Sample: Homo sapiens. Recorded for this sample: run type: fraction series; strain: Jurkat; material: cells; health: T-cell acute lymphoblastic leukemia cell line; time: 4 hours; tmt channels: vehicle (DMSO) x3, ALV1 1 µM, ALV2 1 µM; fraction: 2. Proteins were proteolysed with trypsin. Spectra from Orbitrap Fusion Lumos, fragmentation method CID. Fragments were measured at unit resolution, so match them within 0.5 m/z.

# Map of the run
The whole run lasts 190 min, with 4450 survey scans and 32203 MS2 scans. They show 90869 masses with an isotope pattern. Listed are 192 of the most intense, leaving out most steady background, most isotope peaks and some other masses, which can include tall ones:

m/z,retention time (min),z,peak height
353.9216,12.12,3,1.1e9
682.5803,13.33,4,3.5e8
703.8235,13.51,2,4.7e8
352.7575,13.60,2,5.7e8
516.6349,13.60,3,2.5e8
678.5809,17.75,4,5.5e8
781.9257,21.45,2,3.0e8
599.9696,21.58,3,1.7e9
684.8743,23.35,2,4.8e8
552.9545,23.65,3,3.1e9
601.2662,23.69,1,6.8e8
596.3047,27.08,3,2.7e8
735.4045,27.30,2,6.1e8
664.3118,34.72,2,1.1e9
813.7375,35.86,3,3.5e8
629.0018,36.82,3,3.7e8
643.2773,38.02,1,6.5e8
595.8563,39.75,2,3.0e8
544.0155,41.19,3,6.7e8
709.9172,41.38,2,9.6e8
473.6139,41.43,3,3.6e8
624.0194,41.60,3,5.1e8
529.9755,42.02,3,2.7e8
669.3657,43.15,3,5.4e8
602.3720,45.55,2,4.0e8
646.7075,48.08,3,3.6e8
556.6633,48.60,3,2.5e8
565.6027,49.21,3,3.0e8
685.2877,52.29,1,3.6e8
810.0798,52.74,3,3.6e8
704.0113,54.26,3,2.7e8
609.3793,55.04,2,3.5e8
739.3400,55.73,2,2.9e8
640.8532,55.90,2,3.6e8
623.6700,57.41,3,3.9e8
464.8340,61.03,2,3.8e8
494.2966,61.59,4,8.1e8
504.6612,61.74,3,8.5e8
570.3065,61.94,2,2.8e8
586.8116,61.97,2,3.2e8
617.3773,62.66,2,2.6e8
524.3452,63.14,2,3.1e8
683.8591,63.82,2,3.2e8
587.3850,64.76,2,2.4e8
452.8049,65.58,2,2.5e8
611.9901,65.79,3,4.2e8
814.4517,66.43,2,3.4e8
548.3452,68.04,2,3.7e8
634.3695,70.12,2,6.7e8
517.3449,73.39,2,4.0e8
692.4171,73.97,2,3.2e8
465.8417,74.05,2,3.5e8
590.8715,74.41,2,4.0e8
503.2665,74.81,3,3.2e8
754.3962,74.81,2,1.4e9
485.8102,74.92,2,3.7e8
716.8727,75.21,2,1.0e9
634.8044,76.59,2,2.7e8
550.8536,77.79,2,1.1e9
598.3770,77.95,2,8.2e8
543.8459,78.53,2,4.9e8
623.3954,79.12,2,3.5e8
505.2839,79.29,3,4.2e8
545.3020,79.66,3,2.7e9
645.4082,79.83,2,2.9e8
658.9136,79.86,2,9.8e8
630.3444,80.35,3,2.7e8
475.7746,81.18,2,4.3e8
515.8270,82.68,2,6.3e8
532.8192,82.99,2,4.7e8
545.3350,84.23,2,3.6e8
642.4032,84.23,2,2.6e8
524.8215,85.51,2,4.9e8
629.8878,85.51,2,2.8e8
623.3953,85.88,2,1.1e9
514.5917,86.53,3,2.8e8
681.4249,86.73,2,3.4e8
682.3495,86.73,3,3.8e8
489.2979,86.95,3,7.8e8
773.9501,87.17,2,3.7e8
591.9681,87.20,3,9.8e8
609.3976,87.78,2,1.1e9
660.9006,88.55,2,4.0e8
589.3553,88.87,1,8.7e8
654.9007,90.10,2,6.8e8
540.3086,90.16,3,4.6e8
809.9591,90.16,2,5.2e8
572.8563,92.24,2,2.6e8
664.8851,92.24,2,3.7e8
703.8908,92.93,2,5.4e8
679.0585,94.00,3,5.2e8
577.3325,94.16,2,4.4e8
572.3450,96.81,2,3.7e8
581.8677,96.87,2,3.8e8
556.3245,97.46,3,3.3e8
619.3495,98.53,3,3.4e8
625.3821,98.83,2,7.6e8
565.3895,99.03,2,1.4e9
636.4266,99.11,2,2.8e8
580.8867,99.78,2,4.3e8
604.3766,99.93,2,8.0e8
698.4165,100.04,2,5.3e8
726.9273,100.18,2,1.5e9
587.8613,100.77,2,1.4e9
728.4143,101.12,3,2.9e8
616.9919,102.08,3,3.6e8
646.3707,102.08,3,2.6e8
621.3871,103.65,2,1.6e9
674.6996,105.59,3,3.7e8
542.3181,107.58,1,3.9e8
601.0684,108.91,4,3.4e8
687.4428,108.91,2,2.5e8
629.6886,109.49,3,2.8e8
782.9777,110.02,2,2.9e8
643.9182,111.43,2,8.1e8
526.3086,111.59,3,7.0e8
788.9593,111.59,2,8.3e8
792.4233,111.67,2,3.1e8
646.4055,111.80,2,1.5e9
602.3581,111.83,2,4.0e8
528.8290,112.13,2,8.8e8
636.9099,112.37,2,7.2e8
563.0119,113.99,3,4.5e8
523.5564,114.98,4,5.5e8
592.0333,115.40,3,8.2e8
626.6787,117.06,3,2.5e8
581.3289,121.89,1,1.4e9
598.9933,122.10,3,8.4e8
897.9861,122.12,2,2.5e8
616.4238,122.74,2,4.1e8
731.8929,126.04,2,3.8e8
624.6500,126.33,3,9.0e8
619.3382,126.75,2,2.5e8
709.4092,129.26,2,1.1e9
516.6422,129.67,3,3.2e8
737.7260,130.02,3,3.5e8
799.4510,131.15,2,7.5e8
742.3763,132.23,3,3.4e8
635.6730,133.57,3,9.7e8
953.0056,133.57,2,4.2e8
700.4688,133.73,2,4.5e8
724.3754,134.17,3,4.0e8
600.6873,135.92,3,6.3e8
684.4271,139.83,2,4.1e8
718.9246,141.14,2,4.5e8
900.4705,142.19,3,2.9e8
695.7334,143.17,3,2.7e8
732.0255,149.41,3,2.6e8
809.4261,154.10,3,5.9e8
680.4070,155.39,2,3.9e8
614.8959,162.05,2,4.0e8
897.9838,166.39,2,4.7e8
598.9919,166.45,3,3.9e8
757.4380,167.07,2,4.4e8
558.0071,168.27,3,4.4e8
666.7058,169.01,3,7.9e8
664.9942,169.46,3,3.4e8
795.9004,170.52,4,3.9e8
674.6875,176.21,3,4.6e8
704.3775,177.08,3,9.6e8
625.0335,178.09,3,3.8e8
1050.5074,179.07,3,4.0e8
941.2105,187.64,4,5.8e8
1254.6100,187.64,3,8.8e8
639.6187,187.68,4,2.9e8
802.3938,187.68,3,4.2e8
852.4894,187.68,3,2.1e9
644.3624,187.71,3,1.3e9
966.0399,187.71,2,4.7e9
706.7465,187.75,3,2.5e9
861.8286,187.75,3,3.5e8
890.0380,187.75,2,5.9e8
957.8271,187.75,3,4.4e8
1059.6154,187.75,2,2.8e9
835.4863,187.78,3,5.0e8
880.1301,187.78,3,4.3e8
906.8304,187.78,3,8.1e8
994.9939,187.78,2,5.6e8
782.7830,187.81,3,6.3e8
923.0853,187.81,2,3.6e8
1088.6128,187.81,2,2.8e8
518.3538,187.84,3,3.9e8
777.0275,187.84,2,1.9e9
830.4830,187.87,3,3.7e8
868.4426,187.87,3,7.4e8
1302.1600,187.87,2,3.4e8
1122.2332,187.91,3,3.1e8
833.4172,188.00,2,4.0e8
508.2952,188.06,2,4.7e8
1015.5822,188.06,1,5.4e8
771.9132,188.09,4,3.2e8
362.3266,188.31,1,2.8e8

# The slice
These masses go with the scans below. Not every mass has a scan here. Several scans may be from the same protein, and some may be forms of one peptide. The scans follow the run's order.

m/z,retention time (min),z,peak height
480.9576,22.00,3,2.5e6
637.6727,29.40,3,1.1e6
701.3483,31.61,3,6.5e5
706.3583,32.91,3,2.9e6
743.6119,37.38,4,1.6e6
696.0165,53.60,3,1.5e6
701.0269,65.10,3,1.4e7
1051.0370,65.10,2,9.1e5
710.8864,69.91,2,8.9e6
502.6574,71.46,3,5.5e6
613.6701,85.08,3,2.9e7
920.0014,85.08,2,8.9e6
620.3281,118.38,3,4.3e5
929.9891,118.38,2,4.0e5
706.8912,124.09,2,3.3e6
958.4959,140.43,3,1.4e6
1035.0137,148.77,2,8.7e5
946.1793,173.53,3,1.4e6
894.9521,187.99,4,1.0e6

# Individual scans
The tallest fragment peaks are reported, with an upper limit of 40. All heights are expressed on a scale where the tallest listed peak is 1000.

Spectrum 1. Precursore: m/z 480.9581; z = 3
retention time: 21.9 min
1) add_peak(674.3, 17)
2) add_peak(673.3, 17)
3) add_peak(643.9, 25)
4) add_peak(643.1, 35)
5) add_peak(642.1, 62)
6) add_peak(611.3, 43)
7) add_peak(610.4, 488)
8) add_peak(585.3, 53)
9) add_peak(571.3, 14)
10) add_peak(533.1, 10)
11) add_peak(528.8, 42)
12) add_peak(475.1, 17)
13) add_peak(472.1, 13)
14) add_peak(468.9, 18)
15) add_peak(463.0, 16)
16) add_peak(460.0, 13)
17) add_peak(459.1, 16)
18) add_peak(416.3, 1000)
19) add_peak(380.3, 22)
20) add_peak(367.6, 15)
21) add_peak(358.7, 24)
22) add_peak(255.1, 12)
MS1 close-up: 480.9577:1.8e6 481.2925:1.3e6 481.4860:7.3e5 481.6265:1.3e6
ID: [+229.1629]-K[+229.1629]EDPQLPR (0.99)
Peak assignments:
1) add_peak(674.3, 17) = ?
2) add_peak(673.3, 17) = ?
3) add_peak(643.9, 25) = ?
4) add_peak(643.1, 35) = ?
5) add_peak(642.1, 62) = ?
6) add_peak(611.3, 43) = y5 iso1
7) add_peak(610.4, 488) = y5
8) add_peak(585.3, 53) = b6 2+
9) add_peak(571.3, 14) = ?
10) add_peak(533.1, 10) = ?
11) add_peak(528.8, 42) = b5 2+
12) add_peak(475.1, 17) = ?
13) add_peak(472.1, 13) = ?
14) add_peak(468.9, 18) = ?
15) add_peak(463.0, 16) = ?
16) add_peak(460.0, 13) = ?
17) add_peak(459.1, 16) = ?
18) add_peak(416.3, 1000) = b3 2+
19) add_peak(380.3, 22) = ?
20) add_peak(367.6, 15) = ?
21) add_peak(358.7, 24) = b2 2+
22) add_peak(255.1, 12) = ?

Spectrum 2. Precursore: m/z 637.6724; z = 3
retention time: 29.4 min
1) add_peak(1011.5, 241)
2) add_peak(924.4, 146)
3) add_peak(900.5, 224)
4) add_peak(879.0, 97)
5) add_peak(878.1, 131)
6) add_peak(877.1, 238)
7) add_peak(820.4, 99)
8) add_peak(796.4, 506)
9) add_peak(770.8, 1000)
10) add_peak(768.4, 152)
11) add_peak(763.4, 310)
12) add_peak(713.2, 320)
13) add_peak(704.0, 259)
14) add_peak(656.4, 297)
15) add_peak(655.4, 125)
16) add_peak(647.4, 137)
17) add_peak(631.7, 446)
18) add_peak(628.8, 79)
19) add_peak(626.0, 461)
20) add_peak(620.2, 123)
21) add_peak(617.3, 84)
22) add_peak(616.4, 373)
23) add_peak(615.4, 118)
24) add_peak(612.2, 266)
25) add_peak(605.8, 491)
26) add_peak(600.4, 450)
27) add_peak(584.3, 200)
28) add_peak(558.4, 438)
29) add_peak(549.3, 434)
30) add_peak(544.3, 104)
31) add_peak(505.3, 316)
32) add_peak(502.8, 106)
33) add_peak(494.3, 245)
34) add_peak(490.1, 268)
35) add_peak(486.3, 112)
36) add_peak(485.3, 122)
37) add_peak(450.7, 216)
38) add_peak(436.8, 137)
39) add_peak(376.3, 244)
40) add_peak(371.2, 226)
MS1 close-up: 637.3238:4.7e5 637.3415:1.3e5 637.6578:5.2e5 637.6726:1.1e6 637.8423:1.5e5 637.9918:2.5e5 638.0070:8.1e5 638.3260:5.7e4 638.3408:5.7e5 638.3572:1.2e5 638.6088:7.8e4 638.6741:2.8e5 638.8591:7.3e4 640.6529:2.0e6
ID: [+229.1629]-LQEYHSQYQEK[+229.1629] (0.99)
Peak assignments:
1) add_peak(1011.5, 241) = y6
2) add_peak(924.4, 146) = y5
3) add_peak(900.5, 224) = b5
4) add_peak(879.0, 97) = ?
5) add_peak(878.1, 131) = ?
6) add_peak(877.1, 238) = ?
7) add_peak(820.4, 99) = ?
8) add_peak(796.4, 506) = y4
9) add_peak(770.8, 1000) = ?
10) add_peak(768.4, 152) = b10 2+
11) add_peak(763.4, 310) = b4
12) add_peak(713.2, 320) = ?
13) add_peak(704.0, 259) = b9 2+
14) add_peak(656.4, 297) = y8 2+
15) add_peak(655.4, 125) = ?
16) add_peak(647.4, 137) = y8-H2O 2+
17) add_peak(631.7, 446) = precursor-H2O 3+
18) add_peak(628.8, 79) = ?
19) add_peak(626.0, 461) = ?
20) add_peak(620.2, 123) = ?
21) add_peak(617.3, 84) = ?
22) add_peak(616.4, 373) = ?
23) add_peak(615.4, 118) = y3-H2O
24) add_peak(612.2, 266) = ?
25) add_peak(605.8, 491) = ?
26) add_peak(600.4, 450) = b3
27) add_peak(584.3, 200) = ?
28) add_peak(558.4, 438) = b7 2+
29) add_peak(549.3, 434) = b7-H2O 2+
30) add_peak(544.3, 104) = ?
31) add_peak(505.3, 316) = y2
32) add_peak(502.8, 106) = ?
33) add_peak(494.3, 245) = b6 2+
34) add_peak(490.1, 268) = ?
35) add_peak(486.3, 112) = ?
36) add_peak(485.3, 122) = b6-H2O 2+
37) add_peak(450.7, 216) = b5 2+
38) add_peak(436.8, 137) = ?
39) add_peak(376.3, 244) = y1
40) add_peak(371.2, 226) = ?

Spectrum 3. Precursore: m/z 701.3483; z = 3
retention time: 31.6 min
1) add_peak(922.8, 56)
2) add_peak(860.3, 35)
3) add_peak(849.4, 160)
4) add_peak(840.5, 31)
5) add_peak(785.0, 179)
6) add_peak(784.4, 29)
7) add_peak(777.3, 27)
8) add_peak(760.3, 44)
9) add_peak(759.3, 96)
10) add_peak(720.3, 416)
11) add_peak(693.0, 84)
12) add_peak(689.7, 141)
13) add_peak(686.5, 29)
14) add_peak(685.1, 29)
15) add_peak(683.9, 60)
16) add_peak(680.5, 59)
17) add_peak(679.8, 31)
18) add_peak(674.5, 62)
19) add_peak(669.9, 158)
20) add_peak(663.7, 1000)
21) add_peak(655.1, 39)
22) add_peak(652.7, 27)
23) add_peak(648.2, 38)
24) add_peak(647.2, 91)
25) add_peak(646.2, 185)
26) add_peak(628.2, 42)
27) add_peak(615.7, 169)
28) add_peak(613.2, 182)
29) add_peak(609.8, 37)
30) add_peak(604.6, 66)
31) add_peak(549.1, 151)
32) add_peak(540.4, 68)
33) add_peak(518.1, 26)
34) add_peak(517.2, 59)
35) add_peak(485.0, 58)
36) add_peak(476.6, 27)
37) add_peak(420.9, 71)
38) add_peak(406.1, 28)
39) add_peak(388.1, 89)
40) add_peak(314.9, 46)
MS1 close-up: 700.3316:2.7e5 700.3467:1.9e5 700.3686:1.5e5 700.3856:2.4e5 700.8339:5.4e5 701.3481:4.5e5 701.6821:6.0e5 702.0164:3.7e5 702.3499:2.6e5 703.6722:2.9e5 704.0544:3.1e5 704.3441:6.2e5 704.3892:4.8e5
ID: EEM[+15.9949]EEITQQQLVHDK[+229.1629] (0.99)
Peak assignments:
1) add_peak(922.8, 56) = ?
2) add_peak(860.3, 35) = b7-H2O
3) add_peak(849.4, 160) = y12 2+
4) add_peak(840.5, 31) = y5
5) add_peak(785.0, 179) = ?
6) add_peak(784.4, 29) = y11 2+
7) add_peak(777.3, 27) = b6
8) add_peak(760.3, 44) = b6-H2O iso1
9) add_peak(759.3, 96) = b6-H2O
10) add_peak(720.3, 416) = y10 2+
11) add_peak(693.0, 84) = ?
12) add_peak(689.7, 141) = ?
13) add_peak(686.5, 29) = ?
14) add_peak(685.1, 29) = ?
15) add_peak(683.9, 60) = ?
16) add_peak(680.5, 59) = ?
17) add_peak(679.8, 31) = ?
18) add_peak(674.5, 62) = ?
19) add_peak(669.9, 158) = ?
20) add_peak(663.7, 1000) = y9 2+
21) add_peak(655.1, 39) = ?
22) add_peak(652.7, 27) = ?
23) add_peak(648.2, 38) = ?
24) add_peak(647.2, 91) = b5-H2O iso1
25) add_peak(646.2, 185) = b5-H2O
26) add_peak(628.2, 42) = ?
27) add_peak(615.7, 169) = y13 3+
28) add_peak(613.2, 182) = y8 2+
29) add_peak(609.8, 37) = ?
30) add_peak(604.6, 66) = ?
31) add_peak(549.1, 151) = y7 2+
32) add_peak(540.4, 68) = ?
33) add_peak(518.1, 26) = b4-H2O iso1
34) add_peak(517.2, 59) = b4-H2O
35) add_peak(485.0, 58) = ?
36) add_peak(476.6, 27) = ?
37) add_peak(420.9, 71) = ?
38) add_peak(406.1, 28) = b3
39) add_peak(388.1, 89) = b3-H2O
40) add_peak(314.9, 46) = ?

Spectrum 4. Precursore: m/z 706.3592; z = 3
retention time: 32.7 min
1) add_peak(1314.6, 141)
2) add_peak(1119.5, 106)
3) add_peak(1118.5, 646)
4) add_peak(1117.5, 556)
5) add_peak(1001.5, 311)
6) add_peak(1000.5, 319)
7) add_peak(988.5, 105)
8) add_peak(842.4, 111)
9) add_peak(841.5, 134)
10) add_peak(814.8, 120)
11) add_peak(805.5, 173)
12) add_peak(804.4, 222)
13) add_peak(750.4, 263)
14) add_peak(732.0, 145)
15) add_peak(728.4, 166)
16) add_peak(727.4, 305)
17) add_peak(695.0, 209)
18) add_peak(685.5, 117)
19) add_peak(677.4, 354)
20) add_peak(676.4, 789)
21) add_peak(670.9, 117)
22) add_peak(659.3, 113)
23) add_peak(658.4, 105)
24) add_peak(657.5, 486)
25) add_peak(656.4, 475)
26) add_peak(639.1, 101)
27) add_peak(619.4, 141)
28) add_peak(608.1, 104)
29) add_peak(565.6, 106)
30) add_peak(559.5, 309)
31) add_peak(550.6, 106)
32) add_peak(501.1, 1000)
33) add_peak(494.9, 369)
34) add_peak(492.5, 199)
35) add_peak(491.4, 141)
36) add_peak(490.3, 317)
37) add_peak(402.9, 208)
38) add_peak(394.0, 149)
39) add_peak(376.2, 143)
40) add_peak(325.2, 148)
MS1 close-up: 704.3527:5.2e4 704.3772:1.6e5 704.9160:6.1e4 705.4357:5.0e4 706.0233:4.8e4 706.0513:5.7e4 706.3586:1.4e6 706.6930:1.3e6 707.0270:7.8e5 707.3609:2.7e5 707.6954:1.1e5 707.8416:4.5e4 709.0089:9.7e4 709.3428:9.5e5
ID: [+229.1629]-DDPVANM[+15.9949]EPVQGENK[+229.1629] (0.99)
Peak assignments:
1) add_peak(1314.6, 141) = ?
2) add_peak(1119.5, 106) = ?
3) add_peak(1118.5, 646) = ?
4) add_peak(1117.5, 556) = b8
5) add_peak(1001.5, 311) = ?
6) add_peak(1000.5, 319) = y7
7) add_peak(988.5, 105) = b7
8) add_peak(842.4, 111) = ?
9) add_peak(841.5, 134) = b6
10) add_peak(814.8, 120) = b13 2+
11) add_peak(805.5, 173) = ?
12) add_peak(804.4, 222) = y5
13) add_peak(750.4, 263) = ?
14) add_peak(732.0, 145) = ?
15) add_peak(728.4, 166) = b5 iso1
16) add_peak(727.4, 305) = b5
17) add_peak(695.0, 209) = ?
18) add_peak(685.5, 117) = ?
19) add_peak(677.4, 354) = y4 iso1
20) add_peak(676.4, 789) = y4
21) add_peak(670.9, 117) = ?
22) add_peak(659.3, 113) = y4-NH3
23) add_peak(658.4, 105) = ?
24) add_peak(657.5, 486) = b10 2+
25) add_peak(656.4, 475) = b4
26) add_peak(639.1, 101) = y9 2+
27) add_peak(619.4, 141) = y3
28) add_peak(608.1, 104) = b9 2+
29) add_peak(565.6, 106) = y8 2+
30) add_peak(559.5, 309) = b8 2+
31) add_peak(550.6, 106) = ?
32) add_peak(501.1, 1000) = y7 2+
33) add_peak(494.9, 369) = b7 2+
34) add_peak(492.5, 199) = ?
35) add_peak(491.4, 141) = y2 iso1
36) add_peak(490.3, 317) = y2
37) add_peak(402.9, 208) = y5 2+
38) add_peak(394.0, 149) = ?
39) add_peak(376.2, 143) = y1
40) add_peak(325.2, 148) = ?

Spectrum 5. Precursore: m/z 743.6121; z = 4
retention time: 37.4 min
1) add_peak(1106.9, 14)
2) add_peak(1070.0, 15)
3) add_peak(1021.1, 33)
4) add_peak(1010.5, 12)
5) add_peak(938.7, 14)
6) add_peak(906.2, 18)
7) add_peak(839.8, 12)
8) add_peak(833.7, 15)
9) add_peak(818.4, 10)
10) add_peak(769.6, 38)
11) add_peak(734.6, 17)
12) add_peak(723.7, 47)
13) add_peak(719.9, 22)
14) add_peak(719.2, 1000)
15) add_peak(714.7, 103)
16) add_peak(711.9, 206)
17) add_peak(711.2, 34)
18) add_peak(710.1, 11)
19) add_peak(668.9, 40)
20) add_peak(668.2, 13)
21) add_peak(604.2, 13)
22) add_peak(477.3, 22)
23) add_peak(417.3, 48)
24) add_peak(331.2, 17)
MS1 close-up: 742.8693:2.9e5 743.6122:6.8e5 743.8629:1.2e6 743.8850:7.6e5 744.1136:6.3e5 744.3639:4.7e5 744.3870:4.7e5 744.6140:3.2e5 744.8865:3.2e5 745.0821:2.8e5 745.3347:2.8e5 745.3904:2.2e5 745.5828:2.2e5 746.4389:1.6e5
ID: [+229.1629]-AVRPEVNTVASS[+79.9663]DEVC[+57.0215]DGDREK[+229.1629] (0.45) or [+229.1629]-AVRPEVNTVAS[+79.9663]SDEVC[+57.0215]DGDREK[+229.1629] (0.40) or other (0.15)
The fragments leave the site open.
Peak assignments (first sequence):
1) add_peak(1106.9, 14) = ?
2) add_peak(1070.0, 15) = ?
3) add_peak(1021.1, 33) = b17-H3PO4 2+
4) add_peak(1010.5, 12) = ?
5) add_peak(938.7, 14) = ?
6) add_peak(906.2, 18) = ?
7) add_peak(839.8, 12) = ?
8) add_peak(833.7, 15) = ?
9) add_peak(818.4, 10) = ?
10) add_peak(769.6, 38) = b13-H3PO4 2+
11) add_peak(734.6, 17) = ?
12) add_peak(723.7, 47) = ?
13) add_peak(719.9, 22) = ?
14) add_peak(719.2, 1000) = precursor-H3PO4 4+
15) add_peak(714.7, 103) = ?
16) add_peak(711.9, 206) = b12-H3PO4 2+
17) add_peak(711.2, 34) = ?
18) add_peak(710.1, 11) = ?
19) add_peak(668.9, 40) = ?
20) add_peak(668.2, 13) = ?
21) add_peak(604.2, 13) = ?
22) add_peak(477.3, 22) = ?
23) add_peak(417.3, 48) = y5 2+
24) add_peak(331.2, 17) = ?

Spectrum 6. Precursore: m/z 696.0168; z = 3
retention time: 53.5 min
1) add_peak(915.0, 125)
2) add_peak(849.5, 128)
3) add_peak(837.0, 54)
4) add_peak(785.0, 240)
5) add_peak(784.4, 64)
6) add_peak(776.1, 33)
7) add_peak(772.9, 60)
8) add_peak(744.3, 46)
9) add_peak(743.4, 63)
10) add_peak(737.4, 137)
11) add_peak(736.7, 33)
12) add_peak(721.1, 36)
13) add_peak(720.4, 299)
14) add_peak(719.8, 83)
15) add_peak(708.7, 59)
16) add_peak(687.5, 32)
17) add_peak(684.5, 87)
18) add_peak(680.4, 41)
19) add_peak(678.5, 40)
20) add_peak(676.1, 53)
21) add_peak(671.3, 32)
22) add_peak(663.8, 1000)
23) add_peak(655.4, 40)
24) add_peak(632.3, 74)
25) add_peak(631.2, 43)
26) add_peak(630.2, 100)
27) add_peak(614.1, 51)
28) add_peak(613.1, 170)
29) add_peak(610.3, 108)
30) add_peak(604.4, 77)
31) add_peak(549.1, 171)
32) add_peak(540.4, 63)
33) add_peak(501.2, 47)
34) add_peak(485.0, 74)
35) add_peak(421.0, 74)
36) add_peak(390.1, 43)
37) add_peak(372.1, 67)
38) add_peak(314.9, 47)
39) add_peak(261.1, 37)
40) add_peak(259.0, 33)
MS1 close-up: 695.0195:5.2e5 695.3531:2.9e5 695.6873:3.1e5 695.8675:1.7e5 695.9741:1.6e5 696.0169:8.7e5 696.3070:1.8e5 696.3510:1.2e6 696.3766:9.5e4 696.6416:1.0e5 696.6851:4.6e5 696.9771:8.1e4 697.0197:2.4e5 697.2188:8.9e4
Against scan 3, the neutral mass is about 15.99 Da lighter. Recurring here: scan 3's y7 2+, y8 2+, y9 2+, y10 2+ and y11 2+. Shifted by that mass: scan 3's b3 to 390.1.
ID: EEMEEITQQQLVHDK[+229.1629] (0.99)
Peak assignments:
1) add_peak(915.0, 125) = ?
2) add_peak(849.5, 128) = ?
3) add_peak(837.0, 54) = ?
4) add_peak(785.0, 240) = ?
5) add_peak(784.4, 64) = y11 2+
6) add_peak(776.1, 33) = ?
7) add_peak(772.9, 60) = ?
8) add_peak(744.3, 46) = ?
9) add_peak(743.4, 63) = b6-H2O
10) add_peak(737.4, 137) = ?
11) add_peak(736.7, 33) = ?
12) add_peak(721.1, 36) = ?
13) add_peak(720.4, 299) = y10 2+
14) add_peak(719.8, 83) = ?
15) add_peak(708.7, 59) = ?
16) add_peak(687.5, 32) = ?
17) add_peak(684.5, 87) = ?
18) add_peak(680.4, 41) = b11 2+
19) add_peak(678.5, 40) = ?
20) add_peak(676.1, 53) = ?
21) add_peak(671.3, 32) = ?
22) add_peak(663.8, 1000) = y9 2+
23) add_peak(655.4, 40) = ?
24) add_peak(632.3, 74) = ?
25) add_peak(631.2, 43) = b5-H2O iso1
26) add_peak(630.2, 100) = b5-H2O
27) add_peak(614.1, 51) = ?
28) add_peak(613.1, 170) = y8 2+
29) add_peak(610.3, 108) = y13 3+ or y3-H2O
30) add_peak(604.4, 77) = ?
31) add_peak(549.1, 171) = y7 2+
32) add_peak(540.4, 63) = ?
33) add_peak(501.2, 47) = b4-H2O
34) add_peak(485.0, 74) = ?
35) add_peak(421.0, 74) = ?
36) add_peak(390.1, 43) = b3
37) add_peak(372.1, 67) = b3-H2O
38) add_peak(314.9, 47) = ?
39) add_peak(261.1, 37) = ?
40) add_peak(259.0, 33) = b2

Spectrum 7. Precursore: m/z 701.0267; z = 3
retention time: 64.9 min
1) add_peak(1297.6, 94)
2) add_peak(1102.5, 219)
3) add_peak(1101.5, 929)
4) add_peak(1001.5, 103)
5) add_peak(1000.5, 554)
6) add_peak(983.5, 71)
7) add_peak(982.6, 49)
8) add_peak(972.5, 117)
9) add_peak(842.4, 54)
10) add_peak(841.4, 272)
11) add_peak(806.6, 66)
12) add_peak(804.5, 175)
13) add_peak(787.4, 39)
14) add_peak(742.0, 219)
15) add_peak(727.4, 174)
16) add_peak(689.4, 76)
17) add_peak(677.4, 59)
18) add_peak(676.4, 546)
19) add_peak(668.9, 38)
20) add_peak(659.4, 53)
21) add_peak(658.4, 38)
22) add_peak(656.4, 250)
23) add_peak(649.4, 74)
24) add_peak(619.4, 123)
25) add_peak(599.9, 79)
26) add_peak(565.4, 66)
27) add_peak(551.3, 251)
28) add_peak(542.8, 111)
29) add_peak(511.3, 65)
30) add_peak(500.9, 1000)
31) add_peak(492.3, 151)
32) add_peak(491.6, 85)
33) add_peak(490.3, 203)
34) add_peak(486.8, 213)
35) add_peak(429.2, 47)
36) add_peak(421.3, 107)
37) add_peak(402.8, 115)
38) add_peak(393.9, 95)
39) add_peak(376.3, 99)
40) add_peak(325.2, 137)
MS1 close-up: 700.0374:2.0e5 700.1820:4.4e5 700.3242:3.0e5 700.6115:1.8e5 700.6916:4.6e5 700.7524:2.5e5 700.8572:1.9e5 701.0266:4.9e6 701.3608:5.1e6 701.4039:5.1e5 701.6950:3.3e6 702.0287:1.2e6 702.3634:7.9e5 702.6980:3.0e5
Compared with scan 4, this peptide measures about 16.00 Da lighter. The peaks in common include scan 4's y2, y3, y4, y5, y5 2+, y7, y7 2+ and y8 2+. Shifted by that mass, divided by the ion's charge: that scan's b7 to 972.5, b7 2+ to 486.8, b8 to 1101.5, b8 2+ to 551.3, b9 2+ to 599.9.
ID: [+229.1629]-DDPVANMEPVQGENK[+229.1629] (0.99)
Peak assignments:
1) add_peak(1297.6, 94) = b10
2) add_peak(1102.5, 219) = b8 iso1
3) add_peak(1101.5, 929) = b8
4) add_peak(1001.5, 103) = y7 iso1
5) add_peak(1000.5, 554) = y7
6) add_peak(983.5, 71) = y7-NH3
7) add_peak(982.6, 49) = y7-H2O
8) add_peak(972.5, 117) = b7
9) add_peak(842.4, 54) = b6 iso1
10) add_peak(841.4, 272) = b6
11) add_peak(806.6, 66) = b13 2+
12) add_peak(804.5, 175) = y5
13) add_peak(787.4, 39) = y5-NH3
14) add_peak(742.0, 219) = b12 2+
15) add_peak(727.4, 174) = b5
16) add_peak(689.4, 76) = ?
17) add_peak(677.4, 59) = y4 iso1
18) add_peak(676.4, 546) = y4
19) add_peak(668.9, 38) = ?
20) add_peak(659.4, 53) = y4-NH3
21) add_peak(658.4, 38) = y4-H2O
22) add_peak(656.4, 250) = b4
23) add_peak(649.4, 74) = b10 2+
24) add_peak(619.4, 123) = y3
25) add_peak(599.9, 79) = b9 2+
26) add_peak(565.4, 66) = y8 2+
27) add_peak(551.3, 251) = b8 2+
28) add_peak(542.8, 111) = ?
29) add_peak(511.3, 65) = ?
30) add_peak(500.9, 1000) = y7 2+
31) add_peak(492.3, 151) = ?
32) add_peak(491.6, 85) = ?
33) add_peak(490.3, 203) = y2
34) add_peak(486.8, 213) = b7 2+
35) add_peak(429.2, 47) = ?
36) add_peak(421.3, 107) = b6 2+
37) add_peak(402.8, 115) = y5 2+
38) add_peak(393.9, 95) = ?
39) add_peak(376.3, 99) = y1
40) add_peak(325.2, 137) = ?

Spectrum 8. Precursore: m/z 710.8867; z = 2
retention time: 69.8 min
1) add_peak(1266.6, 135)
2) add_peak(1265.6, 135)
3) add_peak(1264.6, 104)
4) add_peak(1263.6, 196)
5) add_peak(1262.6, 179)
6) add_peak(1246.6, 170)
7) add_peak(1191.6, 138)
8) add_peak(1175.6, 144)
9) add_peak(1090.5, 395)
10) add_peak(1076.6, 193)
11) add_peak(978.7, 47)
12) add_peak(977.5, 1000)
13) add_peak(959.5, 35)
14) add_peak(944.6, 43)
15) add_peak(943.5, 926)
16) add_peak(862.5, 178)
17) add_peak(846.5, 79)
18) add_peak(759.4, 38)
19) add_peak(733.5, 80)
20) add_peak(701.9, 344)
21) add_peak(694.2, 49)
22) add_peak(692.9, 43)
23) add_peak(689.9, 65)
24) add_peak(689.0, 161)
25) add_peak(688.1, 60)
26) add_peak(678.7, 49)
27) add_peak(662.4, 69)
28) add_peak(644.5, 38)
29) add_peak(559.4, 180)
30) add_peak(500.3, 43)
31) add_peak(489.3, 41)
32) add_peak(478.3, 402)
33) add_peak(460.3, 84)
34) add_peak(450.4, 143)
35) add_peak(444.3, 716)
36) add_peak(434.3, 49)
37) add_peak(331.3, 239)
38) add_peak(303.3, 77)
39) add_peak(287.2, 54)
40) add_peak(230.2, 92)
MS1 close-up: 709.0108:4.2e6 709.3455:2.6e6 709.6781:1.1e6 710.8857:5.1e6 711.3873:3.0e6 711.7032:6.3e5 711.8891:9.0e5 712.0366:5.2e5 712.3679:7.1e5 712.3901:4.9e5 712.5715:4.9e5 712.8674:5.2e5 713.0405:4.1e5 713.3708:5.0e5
ID: [+229.1629]-TFPSAEDVVAR (0.99)
Peak assignments:
1) add_peak(1266.6, 135) = ?
2) add_peak(1265.6, 135) = ?
3) add_peak(1264.6, 104) = ?
4) add_peak(1263.6, 196) = ?
5) add_peak(1262.6, 179) = ?
6) add_peak(1246.6, 170) = b10
7) add_peak(1191.6, 138) = ?
8) add_peak(1175.6, 144) = b9
9) add_peak(1090.5, 395) = y10
10) add_peak(1076.6, 193) = b8
11) add_peak(978.7, 47) = ?
12) add_peak(977.5, 1000) = b7
13) add_peak(959.5, 35) = b7-H2O
14) add_peak(944.6, 43) = y9 iso1
15) add_peak(943.5, 926) = y9
16) add_peak(862.5, 178) = b6
17) add_peak(846.5, 79) = y8
18) add_peak(759.4, 38) = y7
19) add_peak(733.5, 80) = b5
20) add_peak(701.9, 344) = precursor-H2O 2+
21) add_peak(694.2, 49) = ?
22) add_peak(692.9, 43) = ?
23) add_peak(689.9, 65) = ?
24) add_peak(689.0, 161) = ?
25) add_peak(688.1, 60) = ?
26) add_peak(678.7, 49) = ?
27) add_peak(662.4, 69) = b4
28) add_peak(644.5, 38) = b4-H2O
29) add_peak(559.4, 180) = y5
30) add_peak(500.3, 43) = ?
31) add_peak(489.3, 41) = ?
32) add_peak(478.3, 402) = b2
33) add_peak(460.3, 84) = b2-H2O
34) add_peak(450.4, 143) = a2
35) add_peak(444.3, 716) = y4
36) add_peak(434.3, 49) = ?
37) add_peak(331.3, 239) = b1
38) add_peak(303.3, 77) = a1
39) add_peak(287.2, 54) = ?
40) add_peak(230.2, 92) = ?

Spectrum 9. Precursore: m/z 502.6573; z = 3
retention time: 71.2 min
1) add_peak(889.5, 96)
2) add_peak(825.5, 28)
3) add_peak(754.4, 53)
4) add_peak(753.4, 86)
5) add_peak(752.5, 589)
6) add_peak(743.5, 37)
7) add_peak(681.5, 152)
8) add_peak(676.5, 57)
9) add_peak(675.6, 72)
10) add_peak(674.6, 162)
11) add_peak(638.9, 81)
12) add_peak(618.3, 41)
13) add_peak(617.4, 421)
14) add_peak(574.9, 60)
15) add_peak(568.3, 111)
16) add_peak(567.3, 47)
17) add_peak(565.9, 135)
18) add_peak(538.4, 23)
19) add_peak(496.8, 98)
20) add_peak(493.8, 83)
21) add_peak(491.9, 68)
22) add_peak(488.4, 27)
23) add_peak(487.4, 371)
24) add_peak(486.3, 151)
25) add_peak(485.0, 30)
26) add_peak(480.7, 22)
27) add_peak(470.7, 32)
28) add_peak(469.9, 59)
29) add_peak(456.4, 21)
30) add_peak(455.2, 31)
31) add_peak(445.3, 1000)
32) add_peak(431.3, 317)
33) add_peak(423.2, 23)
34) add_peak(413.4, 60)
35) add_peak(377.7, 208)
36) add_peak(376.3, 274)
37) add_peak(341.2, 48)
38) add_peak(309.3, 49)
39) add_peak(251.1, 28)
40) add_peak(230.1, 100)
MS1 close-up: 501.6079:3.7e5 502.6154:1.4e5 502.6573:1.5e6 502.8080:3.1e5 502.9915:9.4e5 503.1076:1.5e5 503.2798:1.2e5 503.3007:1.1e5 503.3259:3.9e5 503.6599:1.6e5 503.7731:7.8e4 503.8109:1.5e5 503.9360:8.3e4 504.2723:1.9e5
ID: [+229.1629]-PQIIAHIQK[+229.1629] (0.99)
Peak assignments:
1) add_peak(889.5, 96) = b6
2) add_peak(825.5, 28) = y5
3) add_peak(754.4, 53) = ?
4) add_peak(753.4, 86) = b5 iso1
5) add_peak(752.5, 589) = b5
6) add_peak(743.5, 37) = ?
7) add_peak(681.5, 152) = b4
8) add_peak(676.5, 57) = ?
9) add_peak(675.6, 72) = ?
10) add_peak(674.6, 162) = ?
11) add_peak(638.9, 81) = ?
12) add_peak(618.3, 41) = y3 iso1
13) add_peak(617.4, 421) = y3
14) add_peak(574.9, 60) = ?
15) add_peak(568.3, 111) = b3
16) add_peak(567.3, 47) = ?
17) add_peak(565.9, 135) = b8 2+
18) add_peak(538.4, 23) = ?
19) add_peak(496.8, 98) = precursor-H2O 3+
20) add_peak(493.8, 83) = ?
21) add_peak(491.9, 68) = ?
22) add_peak(488.4, 27) = ?
23) add_peak(487.4, 371) = ?
24) add_peak(486.3, 151) = y2-H2O
25) add_peak(485.0, 30) = ?
26) add_peak(480.7, 22) = ?
27) add_peak(470.7, 32) = ?
28) add_peak(469.9, 59) = y6 2+
29) add_peak(456.4, 21) = ?
30) add_peak(455.2, 31) = b2
31) add_peak(445.3, 1000) = b6 2+
32) add_peak(431.3, 317) = ?
33) add_peak(423.2, 23) = ?
34) add_peak(413.4, 60) = y5 2+
35) add_peak(377.7, 208) = y4 2+
36) add_peak(376.3, 274) = y1
37) add_peak(341.2, 48) = b4 2+
38) add_peak(309.3, 49) = y3 2+
39) add_peak(251.1, 28) = ?
40) add_peak(230.1, 100) = ?

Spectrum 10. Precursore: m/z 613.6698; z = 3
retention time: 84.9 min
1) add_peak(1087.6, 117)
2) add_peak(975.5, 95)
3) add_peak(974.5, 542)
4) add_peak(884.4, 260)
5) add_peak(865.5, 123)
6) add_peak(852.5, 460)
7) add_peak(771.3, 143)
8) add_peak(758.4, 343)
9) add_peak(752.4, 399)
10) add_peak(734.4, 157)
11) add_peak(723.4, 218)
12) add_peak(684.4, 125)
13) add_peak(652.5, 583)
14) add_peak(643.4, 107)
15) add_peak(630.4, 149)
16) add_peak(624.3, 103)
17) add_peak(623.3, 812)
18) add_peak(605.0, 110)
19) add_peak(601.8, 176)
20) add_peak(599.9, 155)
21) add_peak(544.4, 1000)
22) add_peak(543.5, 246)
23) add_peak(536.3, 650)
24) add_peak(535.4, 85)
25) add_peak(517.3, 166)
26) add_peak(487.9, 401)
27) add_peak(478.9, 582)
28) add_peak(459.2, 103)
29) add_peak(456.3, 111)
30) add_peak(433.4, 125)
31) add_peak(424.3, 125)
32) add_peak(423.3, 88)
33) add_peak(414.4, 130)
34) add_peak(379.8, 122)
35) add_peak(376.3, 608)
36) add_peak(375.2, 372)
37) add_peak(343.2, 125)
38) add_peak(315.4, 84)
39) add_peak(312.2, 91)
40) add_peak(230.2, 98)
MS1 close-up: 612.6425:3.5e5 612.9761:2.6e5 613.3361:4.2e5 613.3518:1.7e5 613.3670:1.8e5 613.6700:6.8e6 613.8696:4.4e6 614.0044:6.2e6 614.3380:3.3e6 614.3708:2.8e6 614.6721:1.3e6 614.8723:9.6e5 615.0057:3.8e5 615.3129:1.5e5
ID: [+229.1629]-STVLQSELESC[+57.0215]K[+229.1629] (0.99)
Peak assignments:
1) add_peak(1087.6, 117) = b8
2) add_peak(975.5, 95) = b7 iso1
3) add_peak(974.5, 542) = b7
4) add_peak(884.4, 260) = ?
5) add_peak(865.5, 123) = y5
6) add_peak(852.5, 460) = ?
7) add_peak(771.3, 143) = ?
8) add_peak(758.4, 343) = b5
9) add_peak(752.4, 399) = y4
10) add_peak(734.4, 157) = y4-H2O
11) add_peak(723.4, 218) = b11-H2O 2+
12) add_peak(684.4, 125) = ?
13) add_peak(652.5, 583) = b10 2+
14) add_peak(643.4, 107) = b10-H2O 2+
15) add_peak(630.4, 149) = b4
16) add_peak(624.3, 103) = y3 iso1
17) add_peak(623.3, 812) = y3
18) add_peak(605.0, 110) = ?
19) add_peak(601.8, 176) = ?
20) add_peak(599.9, 155) = b9-H2O 2+
21) add_peak(544.4, 1000) = b8 2+
22) add_peak(543.5, 246) = ?
23) add_peak(536.3, 650) = y2
24) add_peak(535.4, 85) = b8-H2O 2+
25) add_peak(517.3, 166) = b3
26) add_peak(487.9, 401) = b7 2+
27) add_peak(478.9, 582) = b7-H2O 2+
28) add_peak(459.2, 103) = ?
29) add_peak(456.3, 111) = ?
30) add_peak(433.4, 125) = y5 2+
31) add_peak(424.3, 125) = ?
32) add_peak(423.3, 88) = b6 2+
33) add_peak(414.4, 130) = b6-H2O 2+
34) add_peak(379.8, 122) = b5 2+
35) add_peak(376.3, 608) = y1
36) add_peak(375.2, 372) = ?
37) add_peak(343.2, 125) = ?
38) add_peak(315.4, 84) = ?
39) add_peak(312.2, 91) = y3 2+
40) add_peak(230.2, 98) = ?

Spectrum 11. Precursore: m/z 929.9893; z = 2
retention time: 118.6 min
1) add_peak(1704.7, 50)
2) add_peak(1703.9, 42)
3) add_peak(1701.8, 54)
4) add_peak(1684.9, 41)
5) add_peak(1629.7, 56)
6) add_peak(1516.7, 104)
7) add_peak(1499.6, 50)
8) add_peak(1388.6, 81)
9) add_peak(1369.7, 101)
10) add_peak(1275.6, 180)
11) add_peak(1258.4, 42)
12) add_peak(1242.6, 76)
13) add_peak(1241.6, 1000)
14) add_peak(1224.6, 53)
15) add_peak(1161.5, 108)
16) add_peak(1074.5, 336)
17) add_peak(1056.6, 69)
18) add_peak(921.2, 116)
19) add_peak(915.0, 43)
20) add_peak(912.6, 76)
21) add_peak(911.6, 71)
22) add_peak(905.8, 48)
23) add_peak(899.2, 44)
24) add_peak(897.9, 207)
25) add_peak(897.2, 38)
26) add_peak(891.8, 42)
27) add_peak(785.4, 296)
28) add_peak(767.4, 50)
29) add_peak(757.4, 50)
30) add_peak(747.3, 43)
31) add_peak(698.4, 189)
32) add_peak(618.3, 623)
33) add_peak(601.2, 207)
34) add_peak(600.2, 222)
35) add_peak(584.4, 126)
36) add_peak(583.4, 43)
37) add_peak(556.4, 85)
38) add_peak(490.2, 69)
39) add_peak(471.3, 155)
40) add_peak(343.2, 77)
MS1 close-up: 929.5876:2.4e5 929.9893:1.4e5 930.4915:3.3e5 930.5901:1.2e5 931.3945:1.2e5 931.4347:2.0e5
ID: [+229.1629]-LQINSPPFDQPMSR (0.99)
Peak assignments:
1) add_peak(1704.7, 50) = ?
2) add_peak(1703.9, 42) = ?
3) add_peak(1701.8, 54) = ?
4) add_peak(1684.9, 41) = b13
5) add_peak(1629.7, 56) = ?
6) add_peak(1516.7, 104) = y13
7) add_peak(1499.6, 50) = y13-NH3
8) add_peak(1388.6, 81) = y12
9) add_peak(1369.7, 101) = b10
10) add_peak(1275.6, 180) = y11
11) add_peak(1258.4, 42) = y11-NH3
12) add_peak(1242.6, 76) = b9 iso1
13) add_peak(1241.6, 1000) = b9
14) add_peak(1224.6, 53) = b9-NH3
15) add_peak(1161.5, 108) = y10
16) add_peak(1074.5, 336) = y9
17) add_peak(1056.6, 69) = y9-H2O
18) add_peak(921.2, 116) = precursor-H2O 2+
19) add_peak(915.0, 43) = ?
20) add_peak(912.6, 76) = ?
21) add_peak(911.6, 71) = ?
22) add_peak(905.8, 48) = ?
23) add_peak(899.2, 44) = ?
24) add_peak(897.9, 207) = ?
25) add_peak(897.2, 38) = ?
26) add_peak(891.8, 42) = ?
27) add_peak(785.4, 296) = b5
28) add_peak(767.4, 50) = b5-H2O
29) add_peak(757.4, 50) = a5
30) add_peak(747.3, 43) = ?
31) add_peak(698.4, 189) = b4
32) add_peak(618.3, 623) = y5
33) add_peak(601.2, 207) = ?
34) add_peak(600.2, 222) = y5-H2O
35) add_peak(584.4, 126) = b3
36) add_peak(583.4, 43) = ?
37) add_peak(556.4, 85) = a3
38) add_peak(490.2, 69) = y4
39) add_peak(471.3, 155) = b2
40) add_peak(343.2, 77) = b1

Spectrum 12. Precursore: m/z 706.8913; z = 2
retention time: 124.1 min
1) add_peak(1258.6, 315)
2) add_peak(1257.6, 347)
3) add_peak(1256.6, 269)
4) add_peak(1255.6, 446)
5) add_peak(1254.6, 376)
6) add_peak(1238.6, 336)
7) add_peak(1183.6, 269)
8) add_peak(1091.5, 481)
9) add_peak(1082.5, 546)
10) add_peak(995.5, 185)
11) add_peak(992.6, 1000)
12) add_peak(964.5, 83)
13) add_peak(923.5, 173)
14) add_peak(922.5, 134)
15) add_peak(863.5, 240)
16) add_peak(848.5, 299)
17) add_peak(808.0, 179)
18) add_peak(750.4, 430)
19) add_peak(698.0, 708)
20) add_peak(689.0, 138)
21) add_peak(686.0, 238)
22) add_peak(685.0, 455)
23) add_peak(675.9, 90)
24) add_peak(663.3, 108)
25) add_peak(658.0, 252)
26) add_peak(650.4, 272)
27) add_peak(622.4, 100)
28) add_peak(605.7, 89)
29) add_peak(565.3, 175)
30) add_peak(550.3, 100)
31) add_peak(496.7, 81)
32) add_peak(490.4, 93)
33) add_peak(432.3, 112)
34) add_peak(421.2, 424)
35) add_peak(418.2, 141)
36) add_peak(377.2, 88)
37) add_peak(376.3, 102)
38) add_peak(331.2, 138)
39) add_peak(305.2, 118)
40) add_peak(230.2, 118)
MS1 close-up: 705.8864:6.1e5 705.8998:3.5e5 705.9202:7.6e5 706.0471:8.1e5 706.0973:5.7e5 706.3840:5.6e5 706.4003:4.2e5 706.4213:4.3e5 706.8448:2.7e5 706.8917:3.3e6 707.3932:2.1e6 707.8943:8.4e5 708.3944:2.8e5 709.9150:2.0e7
ID: [+229.1629]-TSFGQLEVFR (0.99)
Peak assignments:
1) add_peak(1258.6, 315) = ?
2) add_peak(1257.6, 347) = ?
3) add_peak(1256.6, 269) = ?
4) add_peak(1255.6, 446) = ?
5) add_peak(1254.6, 376) = ?
6) add_peak(1238.6, 336) = b9
7) add_peak(1183.6, 269) = ?
8) add_peak(1091.5, 481) = b8
9) add_peak(1082.5, 546) = y9
10) add_peak(995.5, 185) = y8
11) add_peak(992.6, 1000) = b7
12) add_peak(964.5, 83) = a7
13) add_peak(923.5, 173) = ?
14) add_peak(922.5, 134) = ?
15) add_peak(863.5, 240) = b6
16) add_peak(848.5, 299) = y7
17) add_peak(808.0, 179) = ?
18) add_peak(750.4, 430) = b5
19) add_peak(698.0, 708) = precursor-H2O 2+
20) add_peak(689.0, 138) = ?
21) add_peak(686.0, 238) = ?
22) add_peak(685.0, 455) = ?
23) add_peak(675.9, 90) = ?
24) add_peak(663.3, 108) = y5
25) add_peak(658.0, 252) = ?
26) add_peak(650.4, 272) = ?
27) add_peak(622.4, 100) = b4
28) add_peak(605.7, 89) = ?
29) add_peak(565.3, 175) = b3
30) add_peak(550.3, 100) = y4
31) add_peak(496.7, 81) = ?
32) add_peak(490.4, 93) = ?
33) add_peak(432.3, 112) = ?
34) add_peak(421.2, 424) = y3
35) add_peak(418.2, 141) = b2
36) add_peak(377.2, 88) = ?
37) add_peak(376.3, 102) = ?
38) add_peak(331.2, 138) = b1
39) add_peak(305.2, 118) = y2-NH3
40) add_peak(230.2, 118) = ?

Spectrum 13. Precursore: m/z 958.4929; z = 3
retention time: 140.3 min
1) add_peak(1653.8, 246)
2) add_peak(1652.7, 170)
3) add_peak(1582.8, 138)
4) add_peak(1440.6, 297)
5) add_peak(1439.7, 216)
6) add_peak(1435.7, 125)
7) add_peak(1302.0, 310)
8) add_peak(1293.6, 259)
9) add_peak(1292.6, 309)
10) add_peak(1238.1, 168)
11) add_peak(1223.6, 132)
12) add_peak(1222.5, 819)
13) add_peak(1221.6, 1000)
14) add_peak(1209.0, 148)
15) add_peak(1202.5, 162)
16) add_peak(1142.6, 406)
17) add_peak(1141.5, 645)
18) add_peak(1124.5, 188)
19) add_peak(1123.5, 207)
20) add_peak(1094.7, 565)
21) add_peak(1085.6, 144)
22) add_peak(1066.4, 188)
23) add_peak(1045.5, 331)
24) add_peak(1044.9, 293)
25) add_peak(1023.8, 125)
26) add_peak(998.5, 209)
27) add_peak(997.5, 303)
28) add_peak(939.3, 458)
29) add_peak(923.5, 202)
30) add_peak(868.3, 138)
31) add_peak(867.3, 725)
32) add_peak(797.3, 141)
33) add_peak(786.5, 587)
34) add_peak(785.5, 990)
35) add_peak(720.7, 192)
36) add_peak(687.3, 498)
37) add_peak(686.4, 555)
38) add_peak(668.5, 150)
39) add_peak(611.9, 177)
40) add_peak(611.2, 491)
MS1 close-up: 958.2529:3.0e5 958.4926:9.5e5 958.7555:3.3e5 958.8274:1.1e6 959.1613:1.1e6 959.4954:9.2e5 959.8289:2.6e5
ID: [+229.1629]-LDLDVPDSGPPVFAPSNHVSEAQPR (0.99)
Peak assignments:
1) add_peak(1653.8, 246) = ?
2) add_peak(1652.7, 170) = b14
3) add_peak(1582.8, 138) = ?
4) add_peak(1440.6, 297) = ?
5) add_peak(1439.7, 216) = y13
6) add_peak(1435.7, 125) = ?
7) add_peak(1302.0, 310) = b23 2+
8) add_peak(1293.6, 259) = y12 iso1
9) add_peak(1292.6, 309) = y12
10) add_peak(1238.1, 168) = ?
11) add_peak(1223.6, 132) = ?
12) add_peak(1222.5, 819) = y11 iso1
13) add_peak(1221.6, 1000) = y11
14) add_peak(1209.0, 148) = y23 2+
15) add_peak(1202.5, 162) = b21 2+
16) add_peak(1142.6, 406) = b9 iso1
17) add_peak(1141.5, 645) = b9
18) add_peak(1124.5, 188) = y10
19) add_peak(1123.5, 207) = b9-H2O
20) add_peak(1094.7, 565) = y21 2+
21) add_peak(1085.6, 144) = ?
22) add_peak(1066.4, 188) = ?
23) add_peak(1045.5, 331) = ?
24) add_peak(1044.9, 293) = b18 2+ or y20 2+
25) add_peak(1023.8, 125) = ?
26) add_peak(998.5, 209) = b7 iso1
27) add_peak(997.5, 303) = b7
28) add_peak(939.3, 458) = y18 2+
29) add_peak(923.5, 202) = y8
30) add_peak(868.3, 138) = ?
31) add_peak(867.3, 725) = y16 2+
32) add_peak(797.3, 141) = ?
33) add_peak(786.5, 587) = ?
34) add_peak(785.5, 990) = b5
35) add_peak(720.7, 192) = y13 2+
36) add_peak(687.3, 498) = y6
37) add_peak(686.4, 555) = b4
38) add_peak(668.5, 150) = ?
39) add_peak(611.9, 177) = ?
40) add_peak(611.2, 491) = y11 2+

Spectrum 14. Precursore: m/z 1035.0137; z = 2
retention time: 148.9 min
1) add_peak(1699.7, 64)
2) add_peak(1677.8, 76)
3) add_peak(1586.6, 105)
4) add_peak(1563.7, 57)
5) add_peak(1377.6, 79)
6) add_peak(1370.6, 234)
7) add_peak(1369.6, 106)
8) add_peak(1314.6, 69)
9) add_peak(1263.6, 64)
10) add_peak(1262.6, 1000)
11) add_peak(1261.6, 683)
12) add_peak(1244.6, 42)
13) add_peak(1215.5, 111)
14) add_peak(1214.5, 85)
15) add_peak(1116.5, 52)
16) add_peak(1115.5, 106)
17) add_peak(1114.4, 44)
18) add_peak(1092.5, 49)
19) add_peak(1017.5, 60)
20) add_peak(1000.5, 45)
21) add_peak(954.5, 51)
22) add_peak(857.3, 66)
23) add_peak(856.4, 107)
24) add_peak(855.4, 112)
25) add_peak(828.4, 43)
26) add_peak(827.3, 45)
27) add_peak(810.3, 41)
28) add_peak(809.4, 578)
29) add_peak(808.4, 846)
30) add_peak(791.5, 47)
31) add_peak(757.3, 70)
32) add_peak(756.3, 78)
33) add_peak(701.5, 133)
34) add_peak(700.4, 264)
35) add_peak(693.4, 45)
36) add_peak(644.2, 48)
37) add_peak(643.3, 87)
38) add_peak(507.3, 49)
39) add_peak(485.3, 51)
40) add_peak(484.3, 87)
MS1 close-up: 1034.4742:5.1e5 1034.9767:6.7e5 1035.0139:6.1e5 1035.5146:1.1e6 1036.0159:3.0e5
ID: [+229.1629]-YNWDPSVYDSELPVR (0.90)
Peak assignments:
1) add_peak(1699.7, 64) = ?
2) add_peak(1677.8, 76) = ?
3) add_peak(1586.6, 105) = ?
4) add_peak(1563.7, 57) = ?
5) add_peak(1377.6, 79) = ?
6) add_peak(1370.6, 234) = ?
7) add_peak(1369.6, 106) = b9
8) add_peak(1314.6, 69) = ?
9) add_peak(1263.6, 64) = ?
10) add_peak(1262.6, 1000) = ?
11) add_peak(1261.6, 683) = y11
12) add_peak(1244.6, 42) = y11-NH3
13) add_peak(1215.5, 111) = ?
14) add_peak(1214.5, 85) = ?
15) add_peak(1116.5, 52) = ?
16) add_peak(1115.5, 106) = ?
17) add_peak(1114.4, 44) = ?
18) add_peak(1092.5, 49) = ?
19) add_peak(1017.5, 60) = ?
20) add_peak(1000.5, 45) = ?
21) add_peak(954.5, 51) = ?
22) add_peak(857.3, 66) = ?
23) add_peak(856.4, 107) = ?
24) add_peak(855.4, 112) = ?
25) add_peak(828.4, 43) = ?
26) add_peak(827.3, 45) = ?
27) add_peak(810.3, 41) = ?
28) add_peak(809.4, 578) = ?
29) add_peak(808.4, 846) = b4
30) add_peak(791.5, 47) = b4-NH3
31) add_peak(757.3, 70) = ?
32) add_peak(756.3, 78) = ?
33) add_peak(701.5, 133) = y6 iso1
34) add_peak(700.4, 264) = y6
35) add_peak(693.4, 45) = b3
36) add_peak(644.2, 48) = ?
37) add_peak(643.3, 87) = ?
38) add_peak(507.3, 49) = b2
39) add_peak(485.3, 51) = ?
40) add_peak(484.3, 87) = y4

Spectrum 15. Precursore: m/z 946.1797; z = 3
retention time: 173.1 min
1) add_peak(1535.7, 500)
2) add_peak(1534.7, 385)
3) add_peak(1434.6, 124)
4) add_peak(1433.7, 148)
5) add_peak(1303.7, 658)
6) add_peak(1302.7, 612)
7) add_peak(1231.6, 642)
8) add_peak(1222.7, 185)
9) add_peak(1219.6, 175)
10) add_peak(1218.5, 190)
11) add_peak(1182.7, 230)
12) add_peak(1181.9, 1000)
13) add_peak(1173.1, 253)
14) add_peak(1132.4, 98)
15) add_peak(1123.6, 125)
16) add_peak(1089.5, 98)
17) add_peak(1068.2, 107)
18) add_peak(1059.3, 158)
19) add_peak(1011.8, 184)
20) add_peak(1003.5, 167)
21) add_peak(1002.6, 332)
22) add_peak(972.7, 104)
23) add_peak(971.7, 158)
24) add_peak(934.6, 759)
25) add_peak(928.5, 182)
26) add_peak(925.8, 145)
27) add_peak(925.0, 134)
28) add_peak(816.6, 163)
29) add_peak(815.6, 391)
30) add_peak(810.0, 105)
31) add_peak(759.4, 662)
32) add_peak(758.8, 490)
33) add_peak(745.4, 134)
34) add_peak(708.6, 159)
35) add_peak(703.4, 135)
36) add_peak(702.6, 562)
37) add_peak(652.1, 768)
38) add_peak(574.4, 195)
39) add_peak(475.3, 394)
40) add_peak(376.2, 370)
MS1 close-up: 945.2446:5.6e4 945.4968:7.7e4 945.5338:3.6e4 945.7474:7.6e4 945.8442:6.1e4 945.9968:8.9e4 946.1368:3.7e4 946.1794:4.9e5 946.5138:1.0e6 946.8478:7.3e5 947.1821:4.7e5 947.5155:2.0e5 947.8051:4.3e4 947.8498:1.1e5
ID: [+229.1629]-IELC[+57.0215]SGLSEGGTTPSM[+15.9949]GVLQVVK[+229.1629] (0.99)
Peak assignments:
1) add_peak(1535.7, 500) = ?
2) add_peak(1534.7, 385) = b13
3) add_peak(1434.6, 124) = b12 iso1
4) add_peak(1433.7, 148) = b12
5) add_peak(1303.7, 658) = ?
6) add_peak(1302.7, 612) = y10
7) add_peak(1231.6, 642) = b22 2+
8) add_peak(1222.7, 185) = ?
9) add_peak(1219.6, 175) = b9 iso1
10) add_peak(1218.5, 190) = b9
11) add_peak(1182.7, 230) = ?
12) add_peak(1181.9, 1000) = b21 2+
13) add_peak(1173.1, 253) = ?
14) add_peak(1132.4, 98) = b20 2+
15) add_peak(1123.6, 125) = ?
16) add_peak(1089.5, 98) = b8
17) add_peak(1068.2, 107) = b19 2+
18) add_peak(1059.3, 158) = ?
19) add_peak(1011.8, 184) = b18 2+
20) add_peak(1003.5, 167) = ?
21) add_peak(1002.6, 332) = b18-H2O 2+ or b7
22) add_peak(972.7, 104) = y7 iso1
23) add_peak(971.7, 158) = y7
24) add_peak(934.6, 759) = ?
25) add_peak(928.5, 182) = ?
26) add_peak(925.8, 145) = ?
27) add_peak(925.0, 134) = ?
28) add_peak(816.6, 163) = ?
29) add_peak(815.6, 391) = y5
30) add_peak(810.0, 105) = y14 2+
31) add_peak(759.4, 662) = ?
32) add_peak(758.8, 490) = b13-H2O 2+
33) add_peak(745.4, 134) = b4
34) add_peak(708.6, 159) = b12-H2O 2+
35) add_peak(703.4, 135) = ?
36) add_peak(702.6, 562) = y11 2+ or y4
37) add_peak(652.1, 768) = y10 2+
38) add_peak(574.4, 195) = y3
39) add_peak(475.3, 394) = y2
40) add_peak(376.2, 370) = y1

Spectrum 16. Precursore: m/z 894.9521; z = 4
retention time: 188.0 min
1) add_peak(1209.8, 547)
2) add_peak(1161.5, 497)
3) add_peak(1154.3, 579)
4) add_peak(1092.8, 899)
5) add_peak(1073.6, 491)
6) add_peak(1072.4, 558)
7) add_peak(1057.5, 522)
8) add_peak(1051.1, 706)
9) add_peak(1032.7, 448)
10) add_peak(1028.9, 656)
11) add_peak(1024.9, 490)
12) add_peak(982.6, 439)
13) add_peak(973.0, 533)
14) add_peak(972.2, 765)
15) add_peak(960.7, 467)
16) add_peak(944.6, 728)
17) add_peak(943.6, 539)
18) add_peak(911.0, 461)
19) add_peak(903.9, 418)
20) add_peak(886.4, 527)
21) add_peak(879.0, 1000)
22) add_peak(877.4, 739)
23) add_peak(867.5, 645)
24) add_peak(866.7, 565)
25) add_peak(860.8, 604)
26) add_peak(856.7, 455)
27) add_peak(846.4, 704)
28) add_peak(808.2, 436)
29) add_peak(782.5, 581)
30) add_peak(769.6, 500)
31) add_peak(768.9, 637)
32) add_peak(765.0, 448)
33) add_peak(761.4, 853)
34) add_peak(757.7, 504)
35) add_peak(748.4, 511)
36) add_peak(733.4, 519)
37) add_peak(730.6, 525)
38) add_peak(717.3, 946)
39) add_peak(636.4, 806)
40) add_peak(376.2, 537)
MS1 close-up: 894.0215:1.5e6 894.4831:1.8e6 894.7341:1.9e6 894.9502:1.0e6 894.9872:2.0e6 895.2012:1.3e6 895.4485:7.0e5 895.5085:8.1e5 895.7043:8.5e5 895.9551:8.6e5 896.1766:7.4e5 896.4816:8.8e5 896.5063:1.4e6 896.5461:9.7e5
ID: [+229.1629]-QAGELDESVLELTSQILGANPDFATLWNC[+57.0215]R (0.60) or other (0.40)
Peak assignments:
1) add_peak(1209.8, 547) = ?
2) add_peak(1161.5, 497) = ?
3) add_peak(1154.3, 579) = ?
4) add_peak(1092.8, 899) = b19 2+
5) add_peak(1073.6, 491) = ?
6) add_peak(1072.4, 558) = ?
7) add_peak(1057.5, 522) = b18 2+
8) add_peak(1051.1, 706) = ?
9) add_peak(1032.7, 448) = y18 2+
10) add_peak(1028.9, 656) = b17 2+
11) add_peak(1024.9, 490) = ?
12) add_peak(982.6, 439) = ?
13) add_peak(973.0, 533) = ?
14) add_peak(972.2, 765) = b16 2+
15) add_peak(960.7, 467) = ?
16) add_peak(944.6, 728) = ?
17) add_peak(943.6, 539) = ?
18) add_peak(911.0, 461) = ?
19) add_peak(903.9, 418) = ?
20) add_peak(886.4, 527) = ?
21) add_peak(879.0, 1000) = ?
22) add_peak(877.4, 739) = ?
23) add_peak(867.5, 645) = ?
24) add_peak(866.7, 565) = ?
25) add_peak(860.8, 604) = ?
26) add_peak(856.7, 455) = ?
27) add_peak(846.4, 704) = ?
28) add_peak(808.2, 436) = ?
29) add_peak(782.5, 581) = ?
30) add_peak(769.6, 500) = ?
31) add_peak(768.9, 637) = ?
32) add_peak(765.0, 448) = ?
33) add_peak(761.4, 853) = ?
34) add_peak(757.7, 504) = ?
35) add_peak(748.4, 511) = y5
36) add_peak(733.4, 519) = ?
37) add_peak(730.6, 525) = ?
38) add_peak(717.3, 946) = ?
39) add_peak(636.4, 806) = ?
40) add_peak(376.2, 537) = ?

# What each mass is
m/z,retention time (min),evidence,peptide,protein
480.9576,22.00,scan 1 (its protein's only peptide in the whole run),[+229.1629]-K[+229.1629]EDPQLPR,SMAP2 (rests on one peptide)
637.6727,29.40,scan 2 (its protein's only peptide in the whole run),[+229.1629]-LQEYHSQYQEK[+229.1629],PIK3R3 (rests on one peptide)
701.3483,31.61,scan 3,EEM[+15.9949]EEITQQQLVHDK[+229.1629],MTOR
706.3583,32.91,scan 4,[+229.1629]-DDPVANM[+15.9949]EPVQGENK[+229.1629],DNAAF10
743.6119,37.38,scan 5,[+229.1629]-AVRPEVNTVASS[+79.9663]DEVC[+57.0215]DGDREK[+229.1629] (site uncertain),PHF2
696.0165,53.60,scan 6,EEMEEITQQQLVHDK[+229.1629],MTOR
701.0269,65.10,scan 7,[+229.1629]-DDPVANMEPVQGENK[+229.1629],DNAAF10
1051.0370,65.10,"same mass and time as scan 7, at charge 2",[+229.1629]-DDPVANMEPVQGENK[+229.1629],DNAAF10
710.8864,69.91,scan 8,[+229.1629]-TFPSAEDVVAR,PHF2
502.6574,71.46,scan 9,[+229.1629]-PQIIAHIQK[+229.1629],DNAAF10
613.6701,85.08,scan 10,[+229.1629]-STVLQSELESC[+57.0215]K[+229.1629],RABGGTA
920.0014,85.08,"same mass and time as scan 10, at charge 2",[+229.1629]-STVLQSELESC[+57.0215]K[+229.1629],RABGGTA
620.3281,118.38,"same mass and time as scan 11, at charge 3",[+229.1629]-LQINSPPFDQPMSR,CDK17
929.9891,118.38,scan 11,[+229.1629]-LQINSPPFDQPMSR,CDK17
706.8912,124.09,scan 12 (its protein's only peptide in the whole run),[+229.1629]-TSFGQLEVFR,AP5M1 (rests on one peptide)
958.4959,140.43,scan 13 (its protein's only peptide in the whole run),[+229.1629]-LDLDVPDSGPPVFAPSNHVSEAQPR,PLEKHO2 (rests on one peptide)
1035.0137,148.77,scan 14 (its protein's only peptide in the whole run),[+229.1629]-YNWDPSVYDSELPVR,DEAF1 (rests on one peptide)
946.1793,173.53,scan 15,[+229.1629]-IELC[+57.0215]SGLSEGGTTPSM[+15.9949]GVLQVVK[+229.1629],CUTC
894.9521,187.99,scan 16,[+229.1629]-QAGELDESVLELTSQILGANPDFATLWNC[+57.0215]R (uncertain),"RABGGTA, if the peptide is right"

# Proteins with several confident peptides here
- Scans 4, 7 and 9: 2 peptides of Dynein axonemal assembly factor 10 (DNAAF10, Q96MX6). These scans cover residues 7-15 and 150-164 of its 357 residues.
- Scans 5 and 8: 2 peptides of Lysine-specific demethylase PHF2 (PHF2, O75151). These scans cover residues 97-107 and 448-469 of its 1096 residues.